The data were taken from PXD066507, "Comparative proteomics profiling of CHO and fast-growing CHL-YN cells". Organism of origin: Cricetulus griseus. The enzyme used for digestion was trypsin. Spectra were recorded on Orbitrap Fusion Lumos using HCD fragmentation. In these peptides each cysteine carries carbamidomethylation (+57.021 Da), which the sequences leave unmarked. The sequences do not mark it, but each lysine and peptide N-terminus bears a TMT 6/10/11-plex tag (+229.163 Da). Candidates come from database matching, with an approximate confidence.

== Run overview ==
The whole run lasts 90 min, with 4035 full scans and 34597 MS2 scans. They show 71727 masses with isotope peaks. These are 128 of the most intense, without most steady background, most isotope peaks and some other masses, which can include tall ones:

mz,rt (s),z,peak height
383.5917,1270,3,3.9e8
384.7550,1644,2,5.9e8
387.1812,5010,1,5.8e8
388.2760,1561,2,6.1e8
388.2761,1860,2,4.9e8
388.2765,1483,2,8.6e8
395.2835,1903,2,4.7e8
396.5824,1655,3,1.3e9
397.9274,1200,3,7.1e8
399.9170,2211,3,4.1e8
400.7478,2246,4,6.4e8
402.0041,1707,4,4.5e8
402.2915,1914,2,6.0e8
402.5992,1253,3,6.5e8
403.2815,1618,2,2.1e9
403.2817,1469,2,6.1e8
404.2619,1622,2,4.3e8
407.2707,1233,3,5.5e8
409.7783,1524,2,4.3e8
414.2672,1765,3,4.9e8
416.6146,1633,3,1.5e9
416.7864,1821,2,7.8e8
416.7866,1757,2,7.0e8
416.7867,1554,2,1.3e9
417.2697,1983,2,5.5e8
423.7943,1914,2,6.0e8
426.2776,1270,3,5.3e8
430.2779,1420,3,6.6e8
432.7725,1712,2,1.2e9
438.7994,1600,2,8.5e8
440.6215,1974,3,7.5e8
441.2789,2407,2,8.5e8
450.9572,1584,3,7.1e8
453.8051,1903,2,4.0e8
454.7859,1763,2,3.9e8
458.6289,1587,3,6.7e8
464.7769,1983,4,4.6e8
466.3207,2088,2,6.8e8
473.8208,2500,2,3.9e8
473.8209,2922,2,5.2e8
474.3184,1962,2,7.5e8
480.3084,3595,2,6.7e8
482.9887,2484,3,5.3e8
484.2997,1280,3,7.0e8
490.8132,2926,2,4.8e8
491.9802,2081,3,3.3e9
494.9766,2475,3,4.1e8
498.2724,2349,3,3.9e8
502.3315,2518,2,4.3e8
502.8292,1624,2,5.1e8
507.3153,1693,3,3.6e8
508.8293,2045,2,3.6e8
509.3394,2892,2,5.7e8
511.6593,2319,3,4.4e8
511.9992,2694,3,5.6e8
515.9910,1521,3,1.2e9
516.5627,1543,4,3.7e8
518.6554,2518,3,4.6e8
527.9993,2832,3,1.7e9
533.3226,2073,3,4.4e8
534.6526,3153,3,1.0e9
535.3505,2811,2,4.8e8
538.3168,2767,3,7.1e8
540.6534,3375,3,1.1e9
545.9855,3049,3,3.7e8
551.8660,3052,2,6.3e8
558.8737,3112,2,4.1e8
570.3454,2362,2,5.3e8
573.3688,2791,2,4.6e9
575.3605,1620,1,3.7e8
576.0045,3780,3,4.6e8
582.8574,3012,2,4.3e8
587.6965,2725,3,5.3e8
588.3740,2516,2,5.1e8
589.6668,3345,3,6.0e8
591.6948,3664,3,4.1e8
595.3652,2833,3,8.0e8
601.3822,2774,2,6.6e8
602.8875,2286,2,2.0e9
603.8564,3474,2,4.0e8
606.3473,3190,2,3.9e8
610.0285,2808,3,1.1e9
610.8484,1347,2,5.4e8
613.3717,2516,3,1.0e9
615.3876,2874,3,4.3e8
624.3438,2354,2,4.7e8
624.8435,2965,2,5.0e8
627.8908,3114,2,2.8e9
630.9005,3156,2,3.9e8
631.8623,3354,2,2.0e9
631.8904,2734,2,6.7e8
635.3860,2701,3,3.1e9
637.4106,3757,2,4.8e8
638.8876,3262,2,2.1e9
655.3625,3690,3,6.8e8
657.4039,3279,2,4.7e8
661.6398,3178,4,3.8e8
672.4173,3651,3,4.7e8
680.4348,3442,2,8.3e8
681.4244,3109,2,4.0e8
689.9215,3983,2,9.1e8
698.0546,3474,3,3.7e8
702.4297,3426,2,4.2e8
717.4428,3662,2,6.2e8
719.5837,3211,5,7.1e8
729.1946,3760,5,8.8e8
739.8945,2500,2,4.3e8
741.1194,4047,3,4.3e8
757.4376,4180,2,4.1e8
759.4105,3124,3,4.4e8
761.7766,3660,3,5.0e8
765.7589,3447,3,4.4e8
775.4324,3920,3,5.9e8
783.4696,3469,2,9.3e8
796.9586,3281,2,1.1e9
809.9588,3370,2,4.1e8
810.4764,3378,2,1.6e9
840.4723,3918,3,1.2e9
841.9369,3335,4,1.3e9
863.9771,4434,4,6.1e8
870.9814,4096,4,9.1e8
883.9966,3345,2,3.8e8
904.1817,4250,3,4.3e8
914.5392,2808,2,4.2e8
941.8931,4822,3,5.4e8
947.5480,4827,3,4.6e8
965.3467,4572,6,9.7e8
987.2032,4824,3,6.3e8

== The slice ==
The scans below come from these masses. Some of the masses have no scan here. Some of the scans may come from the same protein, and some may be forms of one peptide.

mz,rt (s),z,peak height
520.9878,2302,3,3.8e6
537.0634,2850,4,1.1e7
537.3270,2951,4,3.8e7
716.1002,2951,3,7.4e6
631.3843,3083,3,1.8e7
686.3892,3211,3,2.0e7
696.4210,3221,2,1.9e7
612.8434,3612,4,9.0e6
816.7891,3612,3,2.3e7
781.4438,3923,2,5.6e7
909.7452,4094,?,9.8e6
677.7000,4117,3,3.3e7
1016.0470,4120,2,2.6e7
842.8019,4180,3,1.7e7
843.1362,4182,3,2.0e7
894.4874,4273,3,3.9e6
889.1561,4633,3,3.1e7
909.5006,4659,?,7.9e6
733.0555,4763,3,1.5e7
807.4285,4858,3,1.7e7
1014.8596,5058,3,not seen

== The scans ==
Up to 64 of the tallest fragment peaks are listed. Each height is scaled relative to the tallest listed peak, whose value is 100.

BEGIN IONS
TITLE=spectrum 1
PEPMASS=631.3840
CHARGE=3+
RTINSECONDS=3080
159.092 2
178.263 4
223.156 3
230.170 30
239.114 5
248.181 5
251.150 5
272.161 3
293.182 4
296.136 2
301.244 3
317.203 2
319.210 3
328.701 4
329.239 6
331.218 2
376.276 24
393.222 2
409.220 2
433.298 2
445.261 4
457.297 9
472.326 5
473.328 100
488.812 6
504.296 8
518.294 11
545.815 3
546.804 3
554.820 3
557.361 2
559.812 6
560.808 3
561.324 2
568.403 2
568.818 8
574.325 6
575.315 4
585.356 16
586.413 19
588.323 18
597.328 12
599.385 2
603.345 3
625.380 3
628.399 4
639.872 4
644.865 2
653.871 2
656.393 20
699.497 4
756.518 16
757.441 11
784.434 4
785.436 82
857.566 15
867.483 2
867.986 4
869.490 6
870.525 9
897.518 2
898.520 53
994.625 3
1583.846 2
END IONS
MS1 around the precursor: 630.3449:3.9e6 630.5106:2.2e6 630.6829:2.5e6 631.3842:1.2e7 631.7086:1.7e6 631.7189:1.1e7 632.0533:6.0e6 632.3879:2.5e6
Top candidate: VQQAELHTGILPK (very strong, 99%)
From: Acetyl-CoA carboxylase 1 (Acaca, A0A8C2N3F7)
Assignments:
* 376.276 = y(1) +K
* 473.328 = y(2) +P
* 586.413 = y(3) +L
* 699.497 = y(4) +I
* 756.518 = y(5) +G
* 857.566 = y(6) +T
* 994.625 = y(7) +H
* 329.239 = b(1) +V
* 457.297 = b(2) +Q
* 585.356 = b(3) +Q
* 656.393 = b(4) +A
* 785.436 = b(5) +E
* 898.520 = b(6) +L
* 518.294 = b(7)++ +H
* 568.818 = b(8)++ +T
* 597.328 = b(9)++ +G
* 653.871 = b(10)++ +I
* 568.403 = y(3)-H2O
* 488.812 = y(7)-H2O++
* 559.812 = b(8)-H2O++
* 588.323 = b(9)-H2O++
* 644.865 = b(10)-H2O++
* 301.244 = a(1)
* 557.361 = a(3)
* 628.399 = a(4)
* 757.441 = a(5)
* 870.525 = a(6)
* 625.380 = p-H2O+++
* 223.156 = int. LH-CO
* 239.114 = int. HT
* 251.150 = int. LH
* 272.161 = int. TGI
* 296.136 = int. HTG
* 409.220 = int. LHTG
* 230.170 = whole tag

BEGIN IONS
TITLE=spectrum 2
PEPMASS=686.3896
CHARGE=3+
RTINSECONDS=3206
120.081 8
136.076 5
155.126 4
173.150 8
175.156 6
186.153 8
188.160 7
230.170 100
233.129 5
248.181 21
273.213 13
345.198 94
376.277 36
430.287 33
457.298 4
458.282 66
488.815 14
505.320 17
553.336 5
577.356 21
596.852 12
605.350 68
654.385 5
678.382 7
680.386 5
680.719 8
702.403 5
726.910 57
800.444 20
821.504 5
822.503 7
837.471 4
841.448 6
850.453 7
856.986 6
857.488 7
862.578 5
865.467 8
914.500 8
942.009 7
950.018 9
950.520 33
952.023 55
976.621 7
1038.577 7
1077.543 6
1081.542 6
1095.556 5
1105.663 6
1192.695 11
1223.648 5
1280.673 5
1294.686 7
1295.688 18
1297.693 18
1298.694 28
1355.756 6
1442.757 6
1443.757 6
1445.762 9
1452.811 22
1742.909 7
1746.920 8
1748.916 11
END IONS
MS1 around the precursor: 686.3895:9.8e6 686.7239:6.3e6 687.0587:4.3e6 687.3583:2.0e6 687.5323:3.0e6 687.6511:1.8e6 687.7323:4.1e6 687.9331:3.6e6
Top candidate: DIFPYSENKEK (very strong, 99%)
From: PC4 and SFRS1-interacting protein (Psip1, A0A061IJB5)
Assignments:
* 376.277 = y(1) +K
* 505.320 = y(2) +E
* 862.578 = y(3) +K
* 976.621 = y(4) +N
* 488.815 = y(4)++
* 1105.663 = y(5) +E
* 553.336 = y(5)++
* 1192.695 = y(6) +S
* 596.852 = y(6)++
* 1355.756 = y(7) +Y
* 678.382 = y(7)++
* 1452.811 = y(8) +P
* 726.910 = y(8)++
* 800.444 = y(9)++ +F
* 856.986 = y(10)++ +I
* 345.198 = b(1) +D
* 458.282 = b(2) +I
* 605.350 = b(3) +F
* 702.403 = b(4) +P
* 865.467 = b(5) +Y
* 1081.542 = b(7) +SE
* 841.448 = b(10)++ +NKE
* 430.287 = a(2)
* 577.356 = a(3)
* 837.471 = a(5)
* 680.386 = p-H2O+++
* 680.719 = p-NH3+++
* 120.081 = imm F
* 136.076 = imm Y
* 230.170 = whole tag
* 857.488 = y(10)++ 13C

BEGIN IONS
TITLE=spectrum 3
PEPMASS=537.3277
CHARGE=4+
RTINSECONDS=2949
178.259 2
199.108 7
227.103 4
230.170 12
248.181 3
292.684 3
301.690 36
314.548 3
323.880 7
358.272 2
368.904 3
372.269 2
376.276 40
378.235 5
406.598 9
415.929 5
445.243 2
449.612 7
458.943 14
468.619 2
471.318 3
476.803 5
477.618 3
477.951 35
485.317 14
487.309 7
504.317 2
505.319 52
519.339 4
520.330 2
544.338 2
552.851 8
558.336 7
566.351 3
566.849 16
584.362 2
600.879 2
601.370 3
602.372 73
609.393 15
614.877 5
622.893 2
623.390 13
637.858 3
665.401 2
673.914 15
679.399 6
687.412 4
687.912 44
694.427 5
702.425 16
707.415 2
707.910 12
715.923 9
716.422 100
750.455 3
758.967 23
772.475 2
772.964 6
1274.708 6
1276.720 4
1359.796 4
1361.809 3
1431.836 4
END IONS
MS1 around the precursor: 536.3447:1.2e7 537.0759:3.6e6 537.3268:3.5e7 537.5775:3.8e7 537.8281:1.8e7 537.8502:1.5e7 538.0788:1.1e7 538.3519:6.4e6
Top candidate: RKPEYLEGLPEK (very strong, 99%)
From: Glutathione S-transferase Mu 4 (H671_1g2857, A0A061IJC4)
Assignments:
* 376.276 = y(1) +K
* 505.319 = y(2) +E
* 602.372 = y(3) +P
* 301.690 = y(3)++
* 772.475 = y(5) +GL
* 372.269 = b(2)++ +RK
* 485.317 = b(4)++ +PE
* 323.880 = b(4)+++
* 566.849 = b(5)++ +Y
* 378.235 = b(5)+++
* 623.390 = b(6)++ +L
* 415.929 = b(6)+++
* 687.912 = b(7)++ +E
* 458.943 = b(7)+++
* 1431.836 = b(8) +G
* 716.422 = b(8)++
* 477.951 = b(8)+++
* 772.964 = b(9)++ +L
* 487.309 = y(2)-H2O
* 584.362 = y(3)-H2O
* 292.684 = y(3)-H2O++
* 476.803 = b(4)-NH3++
* 558.336 = b(5)-NH3++
* 614.877 = b(6)-NH3++
* 679.399 = b(7)-NH3++
* 707.415 = b(8)-H2O++
* 707.910 = b(8)-NH3++
* 199.108 = int. PE-CO
* 227.103 = int. PE
* 230.170 = whole tag

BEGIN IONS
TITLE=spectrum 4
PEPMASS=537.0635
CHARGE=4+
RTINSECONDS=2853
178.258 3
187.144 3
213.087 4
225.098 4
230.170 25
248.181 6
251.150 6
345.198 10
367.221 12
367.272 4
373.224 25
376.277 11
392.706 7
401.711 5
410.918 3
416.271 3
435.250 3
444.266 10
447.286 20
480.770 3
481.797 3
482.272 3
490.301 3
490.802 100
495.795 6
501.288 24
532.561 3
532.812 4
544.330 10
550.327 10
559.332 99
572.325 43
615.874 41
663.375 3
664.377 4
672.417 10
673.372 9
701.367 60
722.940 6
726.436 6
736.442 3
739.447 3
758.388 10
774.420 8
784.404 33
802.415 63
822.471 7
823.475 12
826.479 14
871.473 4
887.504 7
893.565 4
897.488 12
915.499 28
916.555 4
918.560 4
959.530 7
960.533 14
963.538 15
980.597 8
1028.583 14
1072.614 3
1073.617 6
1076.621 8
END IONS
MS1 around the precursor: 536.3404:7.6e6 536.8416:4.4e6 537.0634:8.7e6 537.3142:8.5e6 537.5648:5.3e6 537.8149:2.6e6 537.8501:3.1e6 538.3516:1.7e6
Top candidate: DVGAETLLHSCKK (very strong, 99%)
From: Cytosolic non-specific dipeptidase (Cndp2, G3I692)
Assignments:
* 376.277 = y(1) +K
* 367.272 = y(2)++ +K
* 893.565 = y(3) +C
* 447.286 = y(3)++
* 980.597 = y(4) +S
* 490.802 = y(4)++
* 559.332 = y(5)++ +H
* 373.224 = y(5)+++
* 615.874 = y(6)++ +L
* 410.918 = y(6)+++
* 672.417 = y(7)++ +L
* 722.940 = y(8)++ +T
* 345.198 = b(1) +D
* 444.266 = b(2) +V
* 501.288 = b(3) +G
* 572.325 = b(4) +A
* 701.367 = b(5) +E
* 802.415 = b(6) +T
* 915.499 = b(7) +L
* 1028.583 = b(8) +L
* 481.797 = y(4)-H2O++
* 550.327 = y(5)-H2O++
* 784.404 = b(6)-H2O
* 897.488 = b(7)-H2O
* 416.271 = a(2)
* 544.330 = a(4)
* 673.372 = a(5)
* 774.420 = a(6)
* 887.504 = a(7)
* 532.561 = p-H2O++++
* 532.812 = p-NH3++++
* 225.098 = int. HS
* 251.150 = int. LH
* 230.170 = whole tag

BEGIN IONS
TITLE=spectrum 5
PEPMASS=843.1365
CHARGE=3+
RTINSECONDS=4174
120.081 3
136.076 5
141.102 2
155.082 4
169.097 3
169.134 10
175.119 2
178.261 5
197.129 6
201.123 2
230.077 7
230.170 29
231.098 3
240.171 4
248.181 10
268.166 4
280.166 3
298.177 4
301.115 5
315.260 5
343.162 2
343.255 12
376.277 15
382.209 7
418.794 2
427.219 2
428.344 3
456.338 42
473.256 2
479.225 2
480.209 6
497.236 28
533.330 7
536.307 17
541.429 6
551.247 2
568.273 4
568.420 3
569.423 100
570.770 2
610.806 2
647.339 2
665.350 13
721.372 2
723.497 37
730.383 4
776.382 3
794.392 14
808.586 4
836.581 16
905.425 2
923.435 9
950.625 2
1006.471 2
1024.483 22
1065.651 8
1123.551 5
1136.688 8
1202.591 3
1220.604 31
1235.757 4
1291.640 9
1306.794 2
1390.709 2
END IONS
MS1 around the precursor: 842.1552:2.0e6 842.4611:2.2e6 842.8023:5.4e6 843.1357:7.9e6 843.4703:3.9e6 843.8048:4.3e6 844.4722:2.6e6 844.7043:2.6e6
Top candidate: ILIPGINDAVAPVTEEECK isolated at M+1 (very strong, 99%)
From: Cytosolic non-specific dipeptidase (Cndp2, G3I692)
Assignments:
* 376.277 = y(1) +K
* 536.307 = y(2) +C
* 665.350 = y(3) +E
* 794.392 = y(4) +E
* 923.435 = y(5) +E
* 1024.483 = y(6) +T
* 1123.551 = y(7) +V
* 1220.604 = y(8) +P
* 610.806 = y(8)++
* 1291.640 = y(9) +A
* 1390.709 = y(10) +V
* 343.255 = b(1) +I
* 456.338 = b(2) +L
* 569.423 = b(3) +I
* 723.497 = b(5) +PG
* 836.581 = b(6) +I
* 950.625 = b(7) +N
* 1065.651 = b(8) +D
* 1136.688 = b(9) +A
* 1235.757 = b(10) +V
* 1306.794 = b(11) +A
* 647.339 = y(3)-H2O
* 776.382 = y(4)-H2O
* 905.425 = y(5)-H2O
* 1006.471 = y(6)-H2O
* 1202.591 = y(8)-H2O
* 315.260 = a(1)
* 428.344 = a(2)
* 541.429 = a(3)
* 808.586 = a(6)
* 141.102 = int. AP-CO
* 155.082 = int. PG
* 169.097 = int. AP
* 169.134 = int. PV-CO
* 197.129 = int. PV
* 201.123 = int. VT
* 230.077 = int. ND
* 231.098 = int. TE
* 268.166 = int. IPG
* 280.166 = int. PVT-H2O
* 298.177 = int. PVT
* 301.115 = int. NDA
* 343.162 = int. IND
* 382.209 = int. PGIN
* 427.219 = int. PVTE
* 497.236 = int. PGIND
* 568.273 = int. PGINDA
* 230.170 = whole tag

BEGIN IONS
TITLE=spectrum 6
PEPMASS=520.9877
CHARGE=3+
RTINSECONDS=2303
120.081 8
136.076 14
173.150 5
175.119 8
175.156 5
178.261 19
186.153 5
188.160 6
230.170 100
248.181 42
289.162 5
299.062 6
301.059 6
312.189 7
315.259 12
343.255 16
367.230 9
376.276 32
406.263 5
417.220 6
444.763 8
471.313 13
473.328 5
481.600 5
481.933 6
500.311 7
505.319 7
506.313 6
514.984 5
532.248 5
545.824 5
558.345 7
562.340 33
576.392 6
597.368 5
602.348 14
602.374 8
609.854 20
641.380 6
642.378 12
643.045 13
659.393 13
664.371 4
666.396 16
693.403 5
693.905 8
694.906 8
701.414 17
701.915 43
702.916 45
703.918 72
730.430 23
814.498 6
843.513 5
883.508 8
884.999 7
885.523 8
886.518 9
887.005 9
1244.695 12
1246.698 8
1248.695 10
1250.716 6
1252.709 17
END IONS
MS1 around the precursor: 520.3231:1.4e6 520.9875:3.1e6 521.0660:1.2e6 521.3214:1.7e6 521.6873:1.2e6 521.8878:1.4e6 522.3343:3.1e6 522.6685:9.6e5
Top candidate: IQSTALRGEK (very strong, 99%)
From: Acetyl-CoA carboxylase 1 (Acaca, A0A8C2N3F7)
Assignments:
* 376.276 = y(1) +K
* 505.319 = y(2) +E
* 562.340 = y(3) +G
* 545.824 = y(8)++
* 609.854 = y(9)++ +Q
* 343.255 = b(1) +I
* 471.313 = b(2) +Q
* 558.345 = b(3) +S
* 659.393 = b(4) +T
* 730.430 = b(5) +A
* 843.513 = b(6) +L
* 500.311 = b(7)++ +R
* 701.414 = y(4)-NH3
* 814.498 = y(5)-NH3
* 641.380 = b(4)-H2O
* 315.259 = a(1)
* 514.984 = p-H2O+++
* 230.170 = whole tag

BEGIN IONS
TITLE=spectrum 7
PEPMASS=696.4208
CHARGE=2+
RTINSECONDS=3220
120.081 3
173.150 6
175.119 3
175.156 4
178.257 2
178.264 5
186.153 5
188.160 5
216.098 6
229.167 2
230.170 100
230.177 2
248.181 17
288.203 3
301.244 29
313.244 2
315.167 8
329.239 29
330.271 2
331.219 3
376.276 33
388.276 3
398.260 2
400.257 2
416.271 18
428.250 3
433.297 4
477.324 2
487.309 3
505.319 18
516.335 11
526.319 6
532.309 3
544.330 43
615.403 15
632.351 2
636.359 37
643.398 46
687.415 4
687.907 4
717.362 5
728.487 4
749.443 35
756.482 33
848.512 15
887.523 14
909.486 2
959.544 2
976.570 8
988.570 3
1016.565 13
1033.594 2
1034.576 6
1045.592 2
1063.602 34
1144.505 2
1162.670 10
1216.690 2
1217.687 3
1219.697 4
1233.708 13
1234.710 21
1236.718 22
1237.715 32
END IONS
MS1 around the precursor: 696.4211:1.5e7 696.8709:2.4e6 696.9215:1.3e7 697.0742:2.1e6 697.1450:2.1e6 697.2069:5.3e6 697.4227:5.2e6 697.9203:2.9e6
Top candidate: VSQVIMEK (very strong, 99%)
From: PC4 and SFRS1-interacting protein (Psip1, A0A061IJB5)
Assignments:
* 376.276 = y(1) +K
* 505.319 = y(2) +E
* 636.359 = y(3) +M
* 749.443 = y(4) +I
* 848.512 = y(5) +V
* 976.570 = y(6) +Q
* 1063.602 = y(7) +S
* 532.309 = y(7)++
* 329.239 = b(1) +V
* 416.271 = b(2) +S
* 544.330 = b(3) +Q
* 643.398 = b(4) +V
* 756.482 = b(5) +I
* 887.523 = b(6) +M
* 1016.565 = b(7) +E
* 487.309 = y(2)-H2O
* 959.544 = y(6)-NH3
* 1045.592 = y(7)-H2O
* 398.260 = b(2)-H2O
* 526.319 = b(3)-H2O
* 301.244 = a(1)
* 388.276 = a(2)
* 516.335 = a(3)
* 615.403 = a(4)
* 728.487 = a(5)
* 988.570 = a(7)
* 687.415 = p-H2O++
* 687.907 = p-NH3++
* 216.098 = int. SQ
* 315.167 = int. SQV
* 428.250 = int. SQVI
* 230.170 = whole tag

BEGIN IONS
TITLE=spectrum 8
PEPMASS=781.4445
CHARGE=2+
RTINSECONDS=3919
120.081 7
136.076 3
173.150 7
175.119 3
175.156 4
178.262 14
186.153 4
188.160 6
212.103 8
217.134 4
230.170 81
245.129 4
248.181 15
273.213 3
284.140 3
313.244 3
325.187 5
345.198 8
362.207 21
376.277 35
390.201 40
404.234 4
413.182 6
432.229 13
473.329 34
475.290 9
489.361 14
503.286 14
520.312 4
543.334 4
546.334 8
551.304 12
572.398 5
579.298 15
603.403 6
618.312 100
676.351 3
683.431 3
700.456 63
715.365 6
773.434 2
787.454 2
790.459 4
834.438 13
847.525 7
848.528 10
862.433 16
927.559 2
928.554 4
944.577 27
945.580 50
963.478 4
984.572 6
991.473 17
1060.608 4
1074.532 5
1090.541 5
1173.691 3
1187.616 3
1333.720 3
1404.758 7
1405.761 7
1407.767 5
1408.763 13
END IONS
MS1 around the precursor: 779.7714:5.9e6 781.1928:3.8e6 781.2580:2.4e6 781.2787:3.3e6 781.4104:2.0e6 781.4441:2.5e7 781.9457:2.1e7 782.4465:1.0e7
Top candidate: CLDPFPNLK (very strong, 99%)
From: Glutathione S-transferase Mu 4 (H671_1g2857, A0A061IJC4)
Assignments:
* 376.277 = y(1) +K
* 489.361 = y(2) +L
* 603.403 = y(3) +N
* 700.456 = y(4) +P
* 847.525 = y(5) +F
* 944.577 = y(6) +P
* 390.201 = b(1) +C
* 503.286 = b(2) +L
* 618.312 = b(3) +D
* 715.365 = b(4) +P
* 862.433 = b(5) +F
* 683.431 = y(4)-NH3
* 927.559 = y(6)-NH3
* 362.207 = a(1)
* 475.290 = a(2)
* 834.438 = a(5)
* 212.103 = int. PN
* 217.134 = int. PF-CO
* 245.129 = int. PF
* 325.187 = int. PNL
* 120.081 = imm F
* 230.170 = whole tag

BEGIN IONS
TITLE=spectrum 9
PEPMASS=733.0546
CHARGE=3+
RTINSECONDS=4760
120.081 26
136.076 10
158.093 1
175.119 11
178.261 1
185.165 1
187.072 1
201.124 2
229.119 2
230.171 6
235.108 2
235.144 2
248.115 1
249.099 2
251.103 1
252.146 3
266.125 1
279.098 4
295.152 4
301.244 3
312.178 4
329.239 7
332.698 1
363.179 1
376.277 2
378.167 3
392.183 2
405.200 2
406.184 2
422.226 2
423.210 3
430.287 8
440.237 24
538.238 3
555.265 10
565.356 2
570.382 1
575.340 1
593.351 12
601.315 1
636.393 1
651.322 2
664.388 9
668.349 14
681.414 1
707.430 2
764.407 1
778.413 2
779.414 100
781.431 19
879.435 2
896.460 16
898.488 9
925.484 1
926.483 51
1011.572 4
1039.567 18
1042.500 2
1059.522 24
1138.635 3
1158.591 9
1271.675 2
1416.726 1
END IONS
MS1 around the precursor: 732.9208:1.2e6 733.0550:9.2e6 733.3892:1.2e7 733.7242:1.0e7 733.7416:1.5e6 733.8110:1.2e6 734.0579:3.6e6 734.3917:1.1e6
Top candidate: VTYADFLVYDILDQHR (very strong, 99%)
From: Glutathione S-transferase Mu 4 (H671_1g2857, A0A061IJC4)
Assignments:
* 175.119 = y(1) +R
* 312.178 = y(2) +H
* 440.237 = y(3) +Q
* 555.265 = y(4) +D
* 668.349 = y(5) +L
* 781.431 = y(6) +I
* 896.460 = y(7) +D
* 1059.522 = y(8) +Y
* 1158.591 = y(9) +V
* 1271.675 = y(10) +L
* 329.239 = b(1) +V
* 430.287 = b(2) +T
* 593.351 = b(3) +Y
* 664.388 = b(4) +A
* 779.414 = b(5) +D
* 926.483 = b(6) +F
* 1039.567 = b(7) +L
* 1138.635 = b(8) +V
* 1416.726 = b(10) +YD
* 158.093 = y(1)-NH3
* 295.152 = y(2)-NH3
* 422.226 = y(3)-H2O
* 423.210 = y(3)-NH3
* 538.238 = y(4)-NH3
* 651.322 = y(5)-NH3
* 764.407 = y(6)-NH3
* 879.435 = y(7)-NH3
* 1042.500 = y(8)-NH3
* 575.340 = b(3)-H2O
* 301.244 = a(1)
* 565.356 = a(3)
* 636.393 = a(4)
* 898.488 = a(6)
* 1011.572 = a(7)
* 187.072 = int. AD
* 201.124 = int. DI-CO
* 229.119 = int. DI
* 235.108 = int. YA
* 251.103 = int. YD-CO
* 266.125 = int. QH
* 279.098 = int. YD
* 378.167 = int. VYD
* 392.183 = int. YDI
* 120.081 = imm F
* 136.076 = imm Y
* 230.171 = whole tag

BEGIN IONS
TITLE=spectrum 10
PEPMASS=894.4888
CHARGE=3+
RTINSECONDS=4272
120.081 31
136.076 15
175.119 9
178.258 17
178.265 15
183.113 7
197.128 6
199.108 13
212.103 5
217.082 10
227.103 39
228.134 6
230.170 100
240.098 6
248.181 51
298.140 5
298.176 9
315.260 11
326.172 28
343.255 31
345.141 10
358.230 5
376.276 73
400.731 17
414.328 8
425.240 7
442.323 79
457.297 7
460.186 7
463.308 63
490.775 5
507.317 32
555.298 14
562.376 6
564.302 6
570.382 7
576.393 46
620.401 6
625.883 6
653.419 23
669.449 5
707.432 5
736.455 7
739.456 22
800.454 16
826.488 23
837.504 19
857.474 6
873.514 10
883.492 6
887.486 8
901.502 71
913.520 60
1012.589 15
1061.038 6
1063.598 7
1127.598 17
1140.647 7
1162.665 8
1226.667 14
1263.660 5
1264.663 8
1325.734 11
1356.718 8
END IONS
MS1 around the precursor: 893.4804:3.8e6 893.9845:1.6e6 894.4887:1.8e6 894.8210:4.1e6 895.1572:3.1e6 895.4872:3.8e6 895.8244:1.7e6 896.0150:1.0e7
Top candidate: LVPNM(ox)TPEVVSEQVSSYLSK (very strong, 99%)
From: Cytosolic non-specific dipeptidase (Cndp2, G3I692)
Assignments:
* 376.276 = y(1) +K
* 463.308 = y(2) +S
* 576.393 = y(3) +L
* 739.456 = y(4) +Y
* 826.488 = y(5) +S
* 913.520 = y(6) +S
* 1012.589 = y(7) +V
* 1140.647 = y(8) +Q
* 1356.718 = y(10) +SE
* 343.255 = b(1) +L
* 442.323 = b(2) +V
* 653.419 = b(4) +PN
* 800.454 = b(5) +M(ox)
* 901.502 = b(6) +T
* 1127.598 = b(8) +PE
* 1226.667 = b(9) +V
* 1325.734 = b(10) +V
* 736.455 = b(5)-CH4SO
* 837.504 = b(6)-CH4SO
* 883.492 = b(6)-H2O
* 1063.598 = b(8)-CH4SO
* 1162.665 = b(9)-CH4SO
* 315.260 = a(1)
* 414.328 = a(2)
* 197.128 = int. VP
* 199.108 = int. TP
* 212.103 = int. PN
* 217.082 = int. SE
* 227.103 = int. PE
* 228.134 = int. QV
* 326.172 = int. PEV
* 345.141 = int. SEQ
* 425.240 = int. PEVV
* 460.186 = int. PNM(ox)T
* 136.076 = imm Y
* 230.170 = whole tag

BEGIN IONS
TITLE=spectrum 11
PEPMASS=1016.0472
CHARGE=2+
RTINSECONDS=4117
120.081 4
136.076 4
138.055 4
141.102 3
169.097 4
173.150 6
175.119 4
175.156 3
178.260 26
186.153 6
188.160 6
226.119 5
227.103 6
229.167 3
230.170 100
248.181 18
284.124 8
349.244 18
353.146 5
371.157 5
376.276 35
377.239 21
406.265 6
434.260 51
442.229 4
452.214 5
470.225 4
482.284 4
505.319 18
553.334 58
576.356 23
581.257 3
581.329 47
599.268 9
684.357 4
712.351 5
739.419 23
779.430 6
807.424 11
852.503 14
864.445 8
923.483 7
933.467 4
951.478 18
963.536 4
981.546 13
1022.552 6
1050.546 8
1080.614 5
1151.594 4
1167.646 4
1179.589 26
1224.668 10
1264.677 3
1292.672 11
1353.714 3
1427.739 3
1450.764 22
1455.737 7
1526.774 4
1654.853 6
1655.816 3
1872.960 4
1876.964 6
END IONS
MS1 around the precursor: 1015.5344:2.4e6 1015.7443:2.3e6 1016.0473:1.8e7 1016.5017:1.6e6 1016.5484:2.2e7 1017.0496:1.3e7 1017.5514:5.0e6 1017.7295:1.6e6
Top candidate: FGFPEGSVELYAEK (very strong, 99%)
From: Small ribosomal subunit protein uS3 (Rps3, A0A8C2QHB3)
Assignments:
* 376.276 = y(1) +K
* 505.319 = y(2) +E
* 576.356 = y(3) +A
* 739.419 = y(4) +Y
* 852.503 = y(5) +L
* 981.546 = y(6) +E
* 1080.614 = y(7) +V
* 1167.646 = y(8) +S
* 1224.668 = y(9) +G
* 1353.714 = y(10) +E
* 1450.764 = y(11) +P
* 1654.853 = y(13) +GF
* 377.239 = b(1) +F
* 434.260 = b(2) +G
* 581.329 = b(3) +F
* 807.424 = b(5) +PE
* 864.445 = b(6) +G
* 951.478 = b(7) +S
* 1050.546 = b(8) +V
* 1179.589 = b(9) +E
* 1292.672 = b(10) +L
* 1455.737 = b(11) +Y
* 1526.774 = b(12) +A
* 1655.816 = b(13) +E
* 963.536 = y(6)-H2O
* 933.467 = b(7)-H2O
* 349.244 = a(1)
* 406.265 = a(2)
* 553.334 = a(3)
* 779.430 = a(5)
* 923.483 = a(7)
* 1022.552 = a(8)
* 1151.594 = a(9)
* 1264.677 = a(10)
* 1427.739 = a(11)
* 227.103 = int. PE
* 284.124 = int. PEG
* 371.157 = int. PEGS
* 470.225 = int. PEGSV
* 599.268 = int. PEGSVE
* 120.081 = imm F
* 136.076 = imm Y
* 230.170 = whole tag

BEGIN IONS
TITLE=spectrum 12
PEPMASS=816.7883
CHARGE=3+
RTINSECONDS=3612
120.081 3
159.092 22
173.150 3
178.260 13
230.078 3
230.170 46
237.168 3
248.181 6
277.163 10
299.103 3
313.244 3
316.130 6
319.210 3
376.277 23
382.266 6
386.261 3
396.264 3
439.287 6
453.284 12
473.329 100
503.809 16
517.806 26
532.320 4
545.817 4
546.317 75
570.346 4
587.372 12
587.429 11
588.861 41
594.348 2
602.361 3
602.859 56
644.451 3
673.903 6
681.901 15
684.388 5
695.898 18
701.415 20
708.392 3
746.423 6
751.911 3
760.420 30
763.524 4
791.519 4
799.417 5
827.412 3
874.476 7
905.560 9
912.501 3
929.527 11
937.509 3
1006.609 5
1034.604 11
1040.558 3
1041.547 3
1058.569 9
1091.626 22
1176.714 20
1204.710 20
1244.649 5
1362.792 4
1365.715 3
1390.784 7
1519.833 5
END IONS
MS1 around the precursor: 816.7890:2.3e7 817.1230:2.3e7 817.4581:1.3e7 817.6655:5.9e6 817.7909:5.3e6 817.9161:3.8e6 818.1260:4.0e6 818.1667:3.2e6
Top candidate: KGFNEGLWEIDNNPK (very strong, 99%)
From: PC4 and SFRS1-interacting protein (Psip1, A0A061IJB5)
Assignments:
* 376.277 = y(1) +K
* 473.329 = y(2) +P
* 237.168 = y(2)++
* 587.372 = y(3) +N
* 701.415 = y(4) +N
* 929.527 = y(6) +ID
* 1058.569 = y(7) +E
* 1244.649 = y(8) +W
* 587.429 = b(1) +K
* 644.451 = b(2) +G
* 791.519 = b(3) +F
* 396.264 = b(3)++
* 905.560 = b(4) +N
* 453.284 = b(4)++
* 1034.604 = b(5) +E
* 517.806 = b(5)++
* 1091.626 = b(6) +G
* 546.317 = b(6)++
* 1204.710 = b(7) +L
* 602.859 = b(7)++
* 1390.784 = b(8) +W
* 695.898 = b(8)++
* 1519.833 = b(9) +E
* 760.420 = b(9)++
* 874.476 = b(11)++ +ID
* 570.346 = y(3)-NH3
* 684.388 = y(4)-NH3
* 799.417 = y(5)-NH3
* 912.501 = y(6)-NH3
* 1040.558 = y(7)-H2O
* 1041.547 = y(7)-NH3
* 594.348 = b(7)-NH3++
* 751.911 = b(9)-NH3++
* 763.524 = a(3)
* 1006.609 = a(5)
* 1176.714 = a(7)
* 1362.792 = a(8)
* 230.078 = int. DN
* 316.130 = int. WE
* 120.081 = imm F
* 159.092 = imm W
* 230.170 = whole tag

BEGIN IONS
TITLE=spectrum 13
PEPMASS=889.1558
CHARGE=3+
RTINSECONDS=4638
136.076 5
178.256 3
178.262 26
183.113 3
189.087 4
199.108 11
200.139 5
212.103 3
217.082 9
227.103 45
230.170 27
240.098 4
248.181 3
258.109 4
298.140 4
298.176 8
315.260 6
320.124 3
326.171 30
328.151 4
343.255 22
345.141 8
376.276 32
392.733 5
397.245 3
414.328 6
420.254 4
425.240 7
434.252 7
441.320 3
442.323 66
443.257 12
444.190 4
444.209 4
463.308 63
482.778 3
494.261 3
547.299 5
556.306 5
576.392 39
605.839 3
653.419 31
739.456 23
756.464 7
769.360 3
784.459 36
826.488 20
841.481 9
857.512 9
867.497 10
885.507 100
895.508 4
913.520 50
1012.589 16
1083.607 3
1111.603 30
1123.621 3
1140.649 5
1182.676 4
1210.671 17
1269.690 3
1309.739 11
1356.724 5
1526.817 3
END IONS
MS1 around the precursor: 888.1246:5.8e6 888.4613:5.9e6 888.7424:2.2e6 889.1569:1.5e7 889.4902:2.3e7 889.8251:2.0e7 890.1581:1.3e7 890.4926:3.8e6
Relative to scan 10, this peptide measures about 16.00 Da lighter. The peaks in common include scan 10's y(2), y(3), y(4), y(5), y(6), y(7), y(8) and y(10). Moved by the same mass: scan 10's b(5) to 784.459, b(6) to 885.507, b(8) to 1111.603, b(9) to 1210.671, b(10) to 1309.739.
Top candidate: LVPNMTPEVVSEQVSSYLSK (very strong, 99%)
From: Cytosolic non-specific dipeptidase (Cndp2, G3I692)
Assignments:
* 376.276 = y(1) +K
* 463.308 = y(2) +S
* 576.392 = y(3) +L
* 739.456 = y(4) +Y
* 826.488 = y(5) +S
* 913.520 = y(6) +S
* 1012.589 = y(7) +V
* 1140.649 = y(8) +Q
* 1269.690 = y(9) +E
* 1356.724 = y(10) +S
* 343.255 = b(1) +L
* 442.323 = b(2) +V
* 653.419 = b(4) +PN
* 784.459 = b(5) +M
* 885.507 = b(6) +T
* 1111.603 = b(8) +PE
* 1210.671 = b(9) +V
* 1309.739 = b(10) +V
* 895.508 = y(6)-H2O
* 1123.621 = y(8)-NH3
* 867.497 = b(6)-H2O
* 315.260 = a(1)
* 414.328 = a(2)
* 756.464 = a(5)
* 857.512 = a(6)
* 1083.607 = a(8)
* 1182.676 = a(9)
* 189.087 = int. SE-CO
* 199.108 = int. TP
* 212.103 = int. PN
* 217.082 = int. SE
* 227.103 = int. PE
* 240.098 = int. EQ-H2O
* 258.109 = int. EQ
* 326.171 = int. PEV
* 328.151 = int. TPE
* 345.141 = int. SEQ
* 425.240 = int. PEVV
* 444.190 = int. PNMT
* 444.209 = int. VSEQ
* 136.076 = imm Y
* 230.170 = whole tag

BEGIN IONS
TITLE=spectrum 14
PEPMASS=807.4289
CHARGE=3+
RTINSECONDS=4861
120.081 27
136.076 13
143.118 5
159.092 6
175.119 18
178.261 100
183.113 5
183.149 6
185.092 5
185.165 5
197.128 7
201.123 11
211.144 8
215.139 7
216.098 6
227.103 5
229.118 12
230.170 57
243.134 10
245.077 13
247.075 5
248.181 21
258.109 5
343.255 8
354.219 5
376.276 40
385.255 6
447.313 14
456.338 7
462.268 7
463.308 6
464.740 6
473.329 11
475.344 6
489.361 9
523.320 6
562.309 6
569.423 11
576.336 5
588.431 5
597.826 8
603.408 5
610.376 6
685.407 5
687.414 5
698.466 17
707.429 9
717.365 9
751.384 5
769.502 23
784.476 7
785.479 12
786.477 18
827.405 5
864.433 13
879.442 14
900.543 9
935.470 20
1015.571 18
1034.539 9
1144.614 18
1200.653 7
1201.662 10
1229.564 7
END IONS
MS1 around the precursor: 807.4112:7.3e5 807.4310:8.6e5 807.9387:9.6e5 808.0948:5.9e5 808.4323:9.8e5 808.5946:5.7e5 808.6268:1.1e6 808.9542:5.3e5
Top candidate: LLLEAMDELEVAFNNTNVR (very strong, 99%)
From: Acetyl-CoA carboxylase 1 (Acaca, A0A8C2N3F7)
Assignments:
* 175.119 = y(1) +R
* 717.365 = y(6)
* 864.433 = y(7) +F
* 935.470 = y(8) +A
* 1034.539 = y(9) +V
* 343.255 = b(1) +L
* 456.338 = b(2) +L
* 569.423 = b(3) +L
* 698.466 = b(4) +E
* 769.502 = b(5) +A
* 900.543 = b(6) +M
* 1015.571 = b(7) +D
* 1144.614 = b(8) +E
* 120.081 = imm F
* 230.170 = whole tag

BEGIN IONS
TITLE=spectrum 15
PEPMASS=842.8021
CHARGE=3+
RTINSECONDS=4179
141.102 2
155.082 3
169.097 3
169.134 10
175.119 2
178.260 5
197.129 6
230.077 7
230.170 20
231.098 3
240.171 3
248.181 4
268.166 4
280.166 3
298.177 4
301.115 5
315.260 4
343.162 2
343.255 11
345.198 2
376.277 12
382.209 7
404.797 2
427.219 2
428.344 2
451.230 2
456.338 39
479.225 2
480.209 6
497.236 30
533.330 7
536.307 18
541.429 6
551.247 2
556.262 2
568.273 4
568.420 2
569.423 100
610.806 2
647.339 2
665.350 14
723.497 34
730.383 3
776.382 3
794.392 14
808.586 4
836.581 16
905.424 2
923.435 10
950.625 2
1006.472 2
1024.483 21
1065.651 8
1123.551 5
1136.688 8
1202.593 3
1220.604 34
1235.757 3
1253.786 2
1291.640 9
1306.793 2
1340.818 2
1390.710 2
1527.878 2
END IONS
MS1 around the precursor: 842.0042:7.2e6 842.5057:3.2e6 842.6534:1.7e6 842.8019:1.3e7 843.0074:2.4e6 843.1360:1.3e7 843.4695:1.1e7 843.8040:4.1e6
Top candidate: ILIPGINDAVAPVTEEECK (very strong, 99%)
From: Cytosolic non-specific dipeptidase (Cndp2, G3I692)
Assignments:
* 376.277 = y(1) +K
* 536.307 = y(2) +C
* 665.350 = y(3) +E
* 794.392 = y(4) +E
* 923.435 = y(5) +E
* 1024.483 = y(6) +T
* 1123.551 = y(7) +V
* 1220.604 = y(8) +P
* 610.806 = y(8)++
* 1291.640 = y(9) +A
* 1390.710 = y(10) +V
* 343.255 = b(1) +I
* 456.338 = b(2) +L
* 569.423 = b(3) +I
* 723.497 = b(5) +PG
* 836.581 = b(6) +I
* 950.625 = b(7) +N
* 1065.651 = b(8) +D
* 1136.688 = b(9) +A
* 1235.757 = b(10) +V
* 1306.793 = b(11) +A
* 647.339 = y(3)-H2O
* 776.382 = y(4)-H2O
* 905.424 = y(5)-H2O
* 1006.472 = y(6)-H2O
* 1202.593 = y(8)-H2O
* 315.260 = a(1)
* 428.344 = a(2)
* 541.429 = a(3)
* 808.586 = a(6)
* 141.102 = int. AP-CO
* 155.082 = int. PG
* 169.097 = int. AP
* 169.134 = int. PV-CO
* 197.129 = int. PV
* 230.077 = int. ND
* 231.098 = int. TE
* 268.166 = int. IPG
* 280.166 = int. PVT-H2O
* 298.177 = int. PVT
* 301.115 = int. NDA
* 343.162 = int. IND
* 382.209 = int. PGIN
* 427.219 = int. PVTE
* 497.236 = int. PGIND
* 556.262 = int. PVTEE
* 568.273 = int. PGINDA
* 230.170 = whole tag

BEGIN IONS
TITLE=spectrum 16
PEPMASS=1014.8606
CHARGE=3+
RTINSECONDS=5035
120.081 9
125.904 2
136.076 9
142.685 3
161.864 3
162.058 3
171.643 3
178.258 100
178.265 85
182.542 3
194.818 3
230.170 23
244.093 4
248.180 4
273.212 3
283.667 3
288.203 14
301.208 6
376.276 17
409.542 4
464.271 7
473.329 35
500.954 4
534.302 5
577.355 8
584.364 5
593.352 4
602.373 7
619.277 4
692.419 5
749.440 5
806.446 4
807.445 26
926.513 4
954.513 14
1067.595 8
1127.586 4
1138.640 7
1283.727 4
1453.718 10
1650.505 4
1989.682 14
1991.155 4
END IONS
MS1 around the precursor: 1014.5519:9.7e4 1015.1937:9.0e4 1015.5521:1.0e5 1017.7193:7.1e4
Top candidate: VTYVDFLAYDVLDQYQMFEPK (very strong, 99%)
From: Glutathione S-transferase Mu 4 (H671_1g2857, A0A061IJC4)
Assignments:
* 376.276 = y(1) +K
* 473.329 = y(2) +P
* 602.373 = y(3) +E
* 749.440 = y(4) +F
* 593.352 = b(3) +VTY
* 692.419 = b(4) +V
* 807.445 = b(5) +D
* 954.513 = b(6) +F
* 1067.595 = b(7) +L
* 1138.640 = b(8) +A
* 584.364 = y(3)-H2O
* 926.513 = a(6)
* 120.081 = imm F
* 136.076 = imm Y
* 230.170 = whole tag

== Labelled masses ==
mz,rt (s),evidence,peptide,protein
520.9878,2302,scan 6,IQSTALRGEK,Acaca
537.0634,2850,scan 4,DVGAETLLHSCKK,Cndp2
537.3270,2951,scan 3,RKPEYLEGLPEK,Glutathione S-transferase Mu 4 (A0A061IJC4)
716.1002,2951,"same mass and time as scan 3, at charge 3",RKPEYLEGLPEK,Glutathione S-transferase Mu 4 (A0A061IJC4)
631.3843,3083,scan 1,VQQAELHTGILPK,Acaca
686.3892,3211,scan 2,DIFPYSENKEK,Psip1
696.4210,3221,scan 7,VSQVIMEK,Psip1
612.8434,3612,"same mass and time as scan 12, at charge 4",KGFNEGLWEIDNNPK,Psip1
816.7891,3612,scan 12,KGFNEGLWEIDNNPK,Psip1
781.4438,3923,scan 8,CLDPFPNLK,Glutathione S-transferase Mu 4 (A0A061IJC4)
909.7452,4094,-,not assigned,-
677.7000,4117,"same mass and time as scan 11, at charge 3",FGFPEGSVELYAEK,Rps3
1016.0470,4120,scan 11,FGFPEGSVELYAEK,Rps3
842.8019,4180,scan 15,ILIPGINDAVAPVTEEECK,Cndp2
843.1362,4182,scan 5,ILIPGINDAVAPVTEEECK isolated at M+1,Cndp2
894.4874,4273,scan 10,LVPNM(ox)TPEVVSEQVSSYLSK,Cndp2
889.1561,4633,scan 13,LVPNMTPEVVSEQVSSYLSK,Cndp2
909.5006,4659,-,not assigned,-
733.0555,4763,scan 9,VTYADFLVYDILDQHR,Glutathione S-transferase Mu 4 (A0A061IJC4)
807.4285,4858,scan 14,LLLEAMDELEVAFNNTNVR,Acaca
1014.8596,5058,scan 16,VTYVDFLAYDVLDQYQMFEPK,Glutathione S-transferase Mu 4 (A0A061IJC4)

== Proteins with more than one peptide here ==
- Scans 1, 6 and 14: 3 peptides of Acetyl-CoA carboxylase 1 (Acaca, A0A8C2N3F7). These scans cover residues 864-886 and 1487-1505 of its 2384 residues.
- Scans 2, 7 and 12: 3 peptides of PC4 and SFRS1-interacting protein (Psip1, A0A061IJB5). These scans cover residues 57-67, 75-89 and 407-414 of its 529 residues.
- Scans 3, 8, 9 and 16: 4 peptides of Glutathione S-transferase Mu 4 (H671_1g2857, A0A061IJC4). These scans cover residues 411-440, 492-503 and 522-537 of its 764 residues.
- Scans 4, 5, 10, 13 and 15: 3 peptides of Cytosolic non-specific dipeptidase (Cndp2, G3I692). These scans cover residues 257-275, 290-302 and 344-363 of its 475 residues.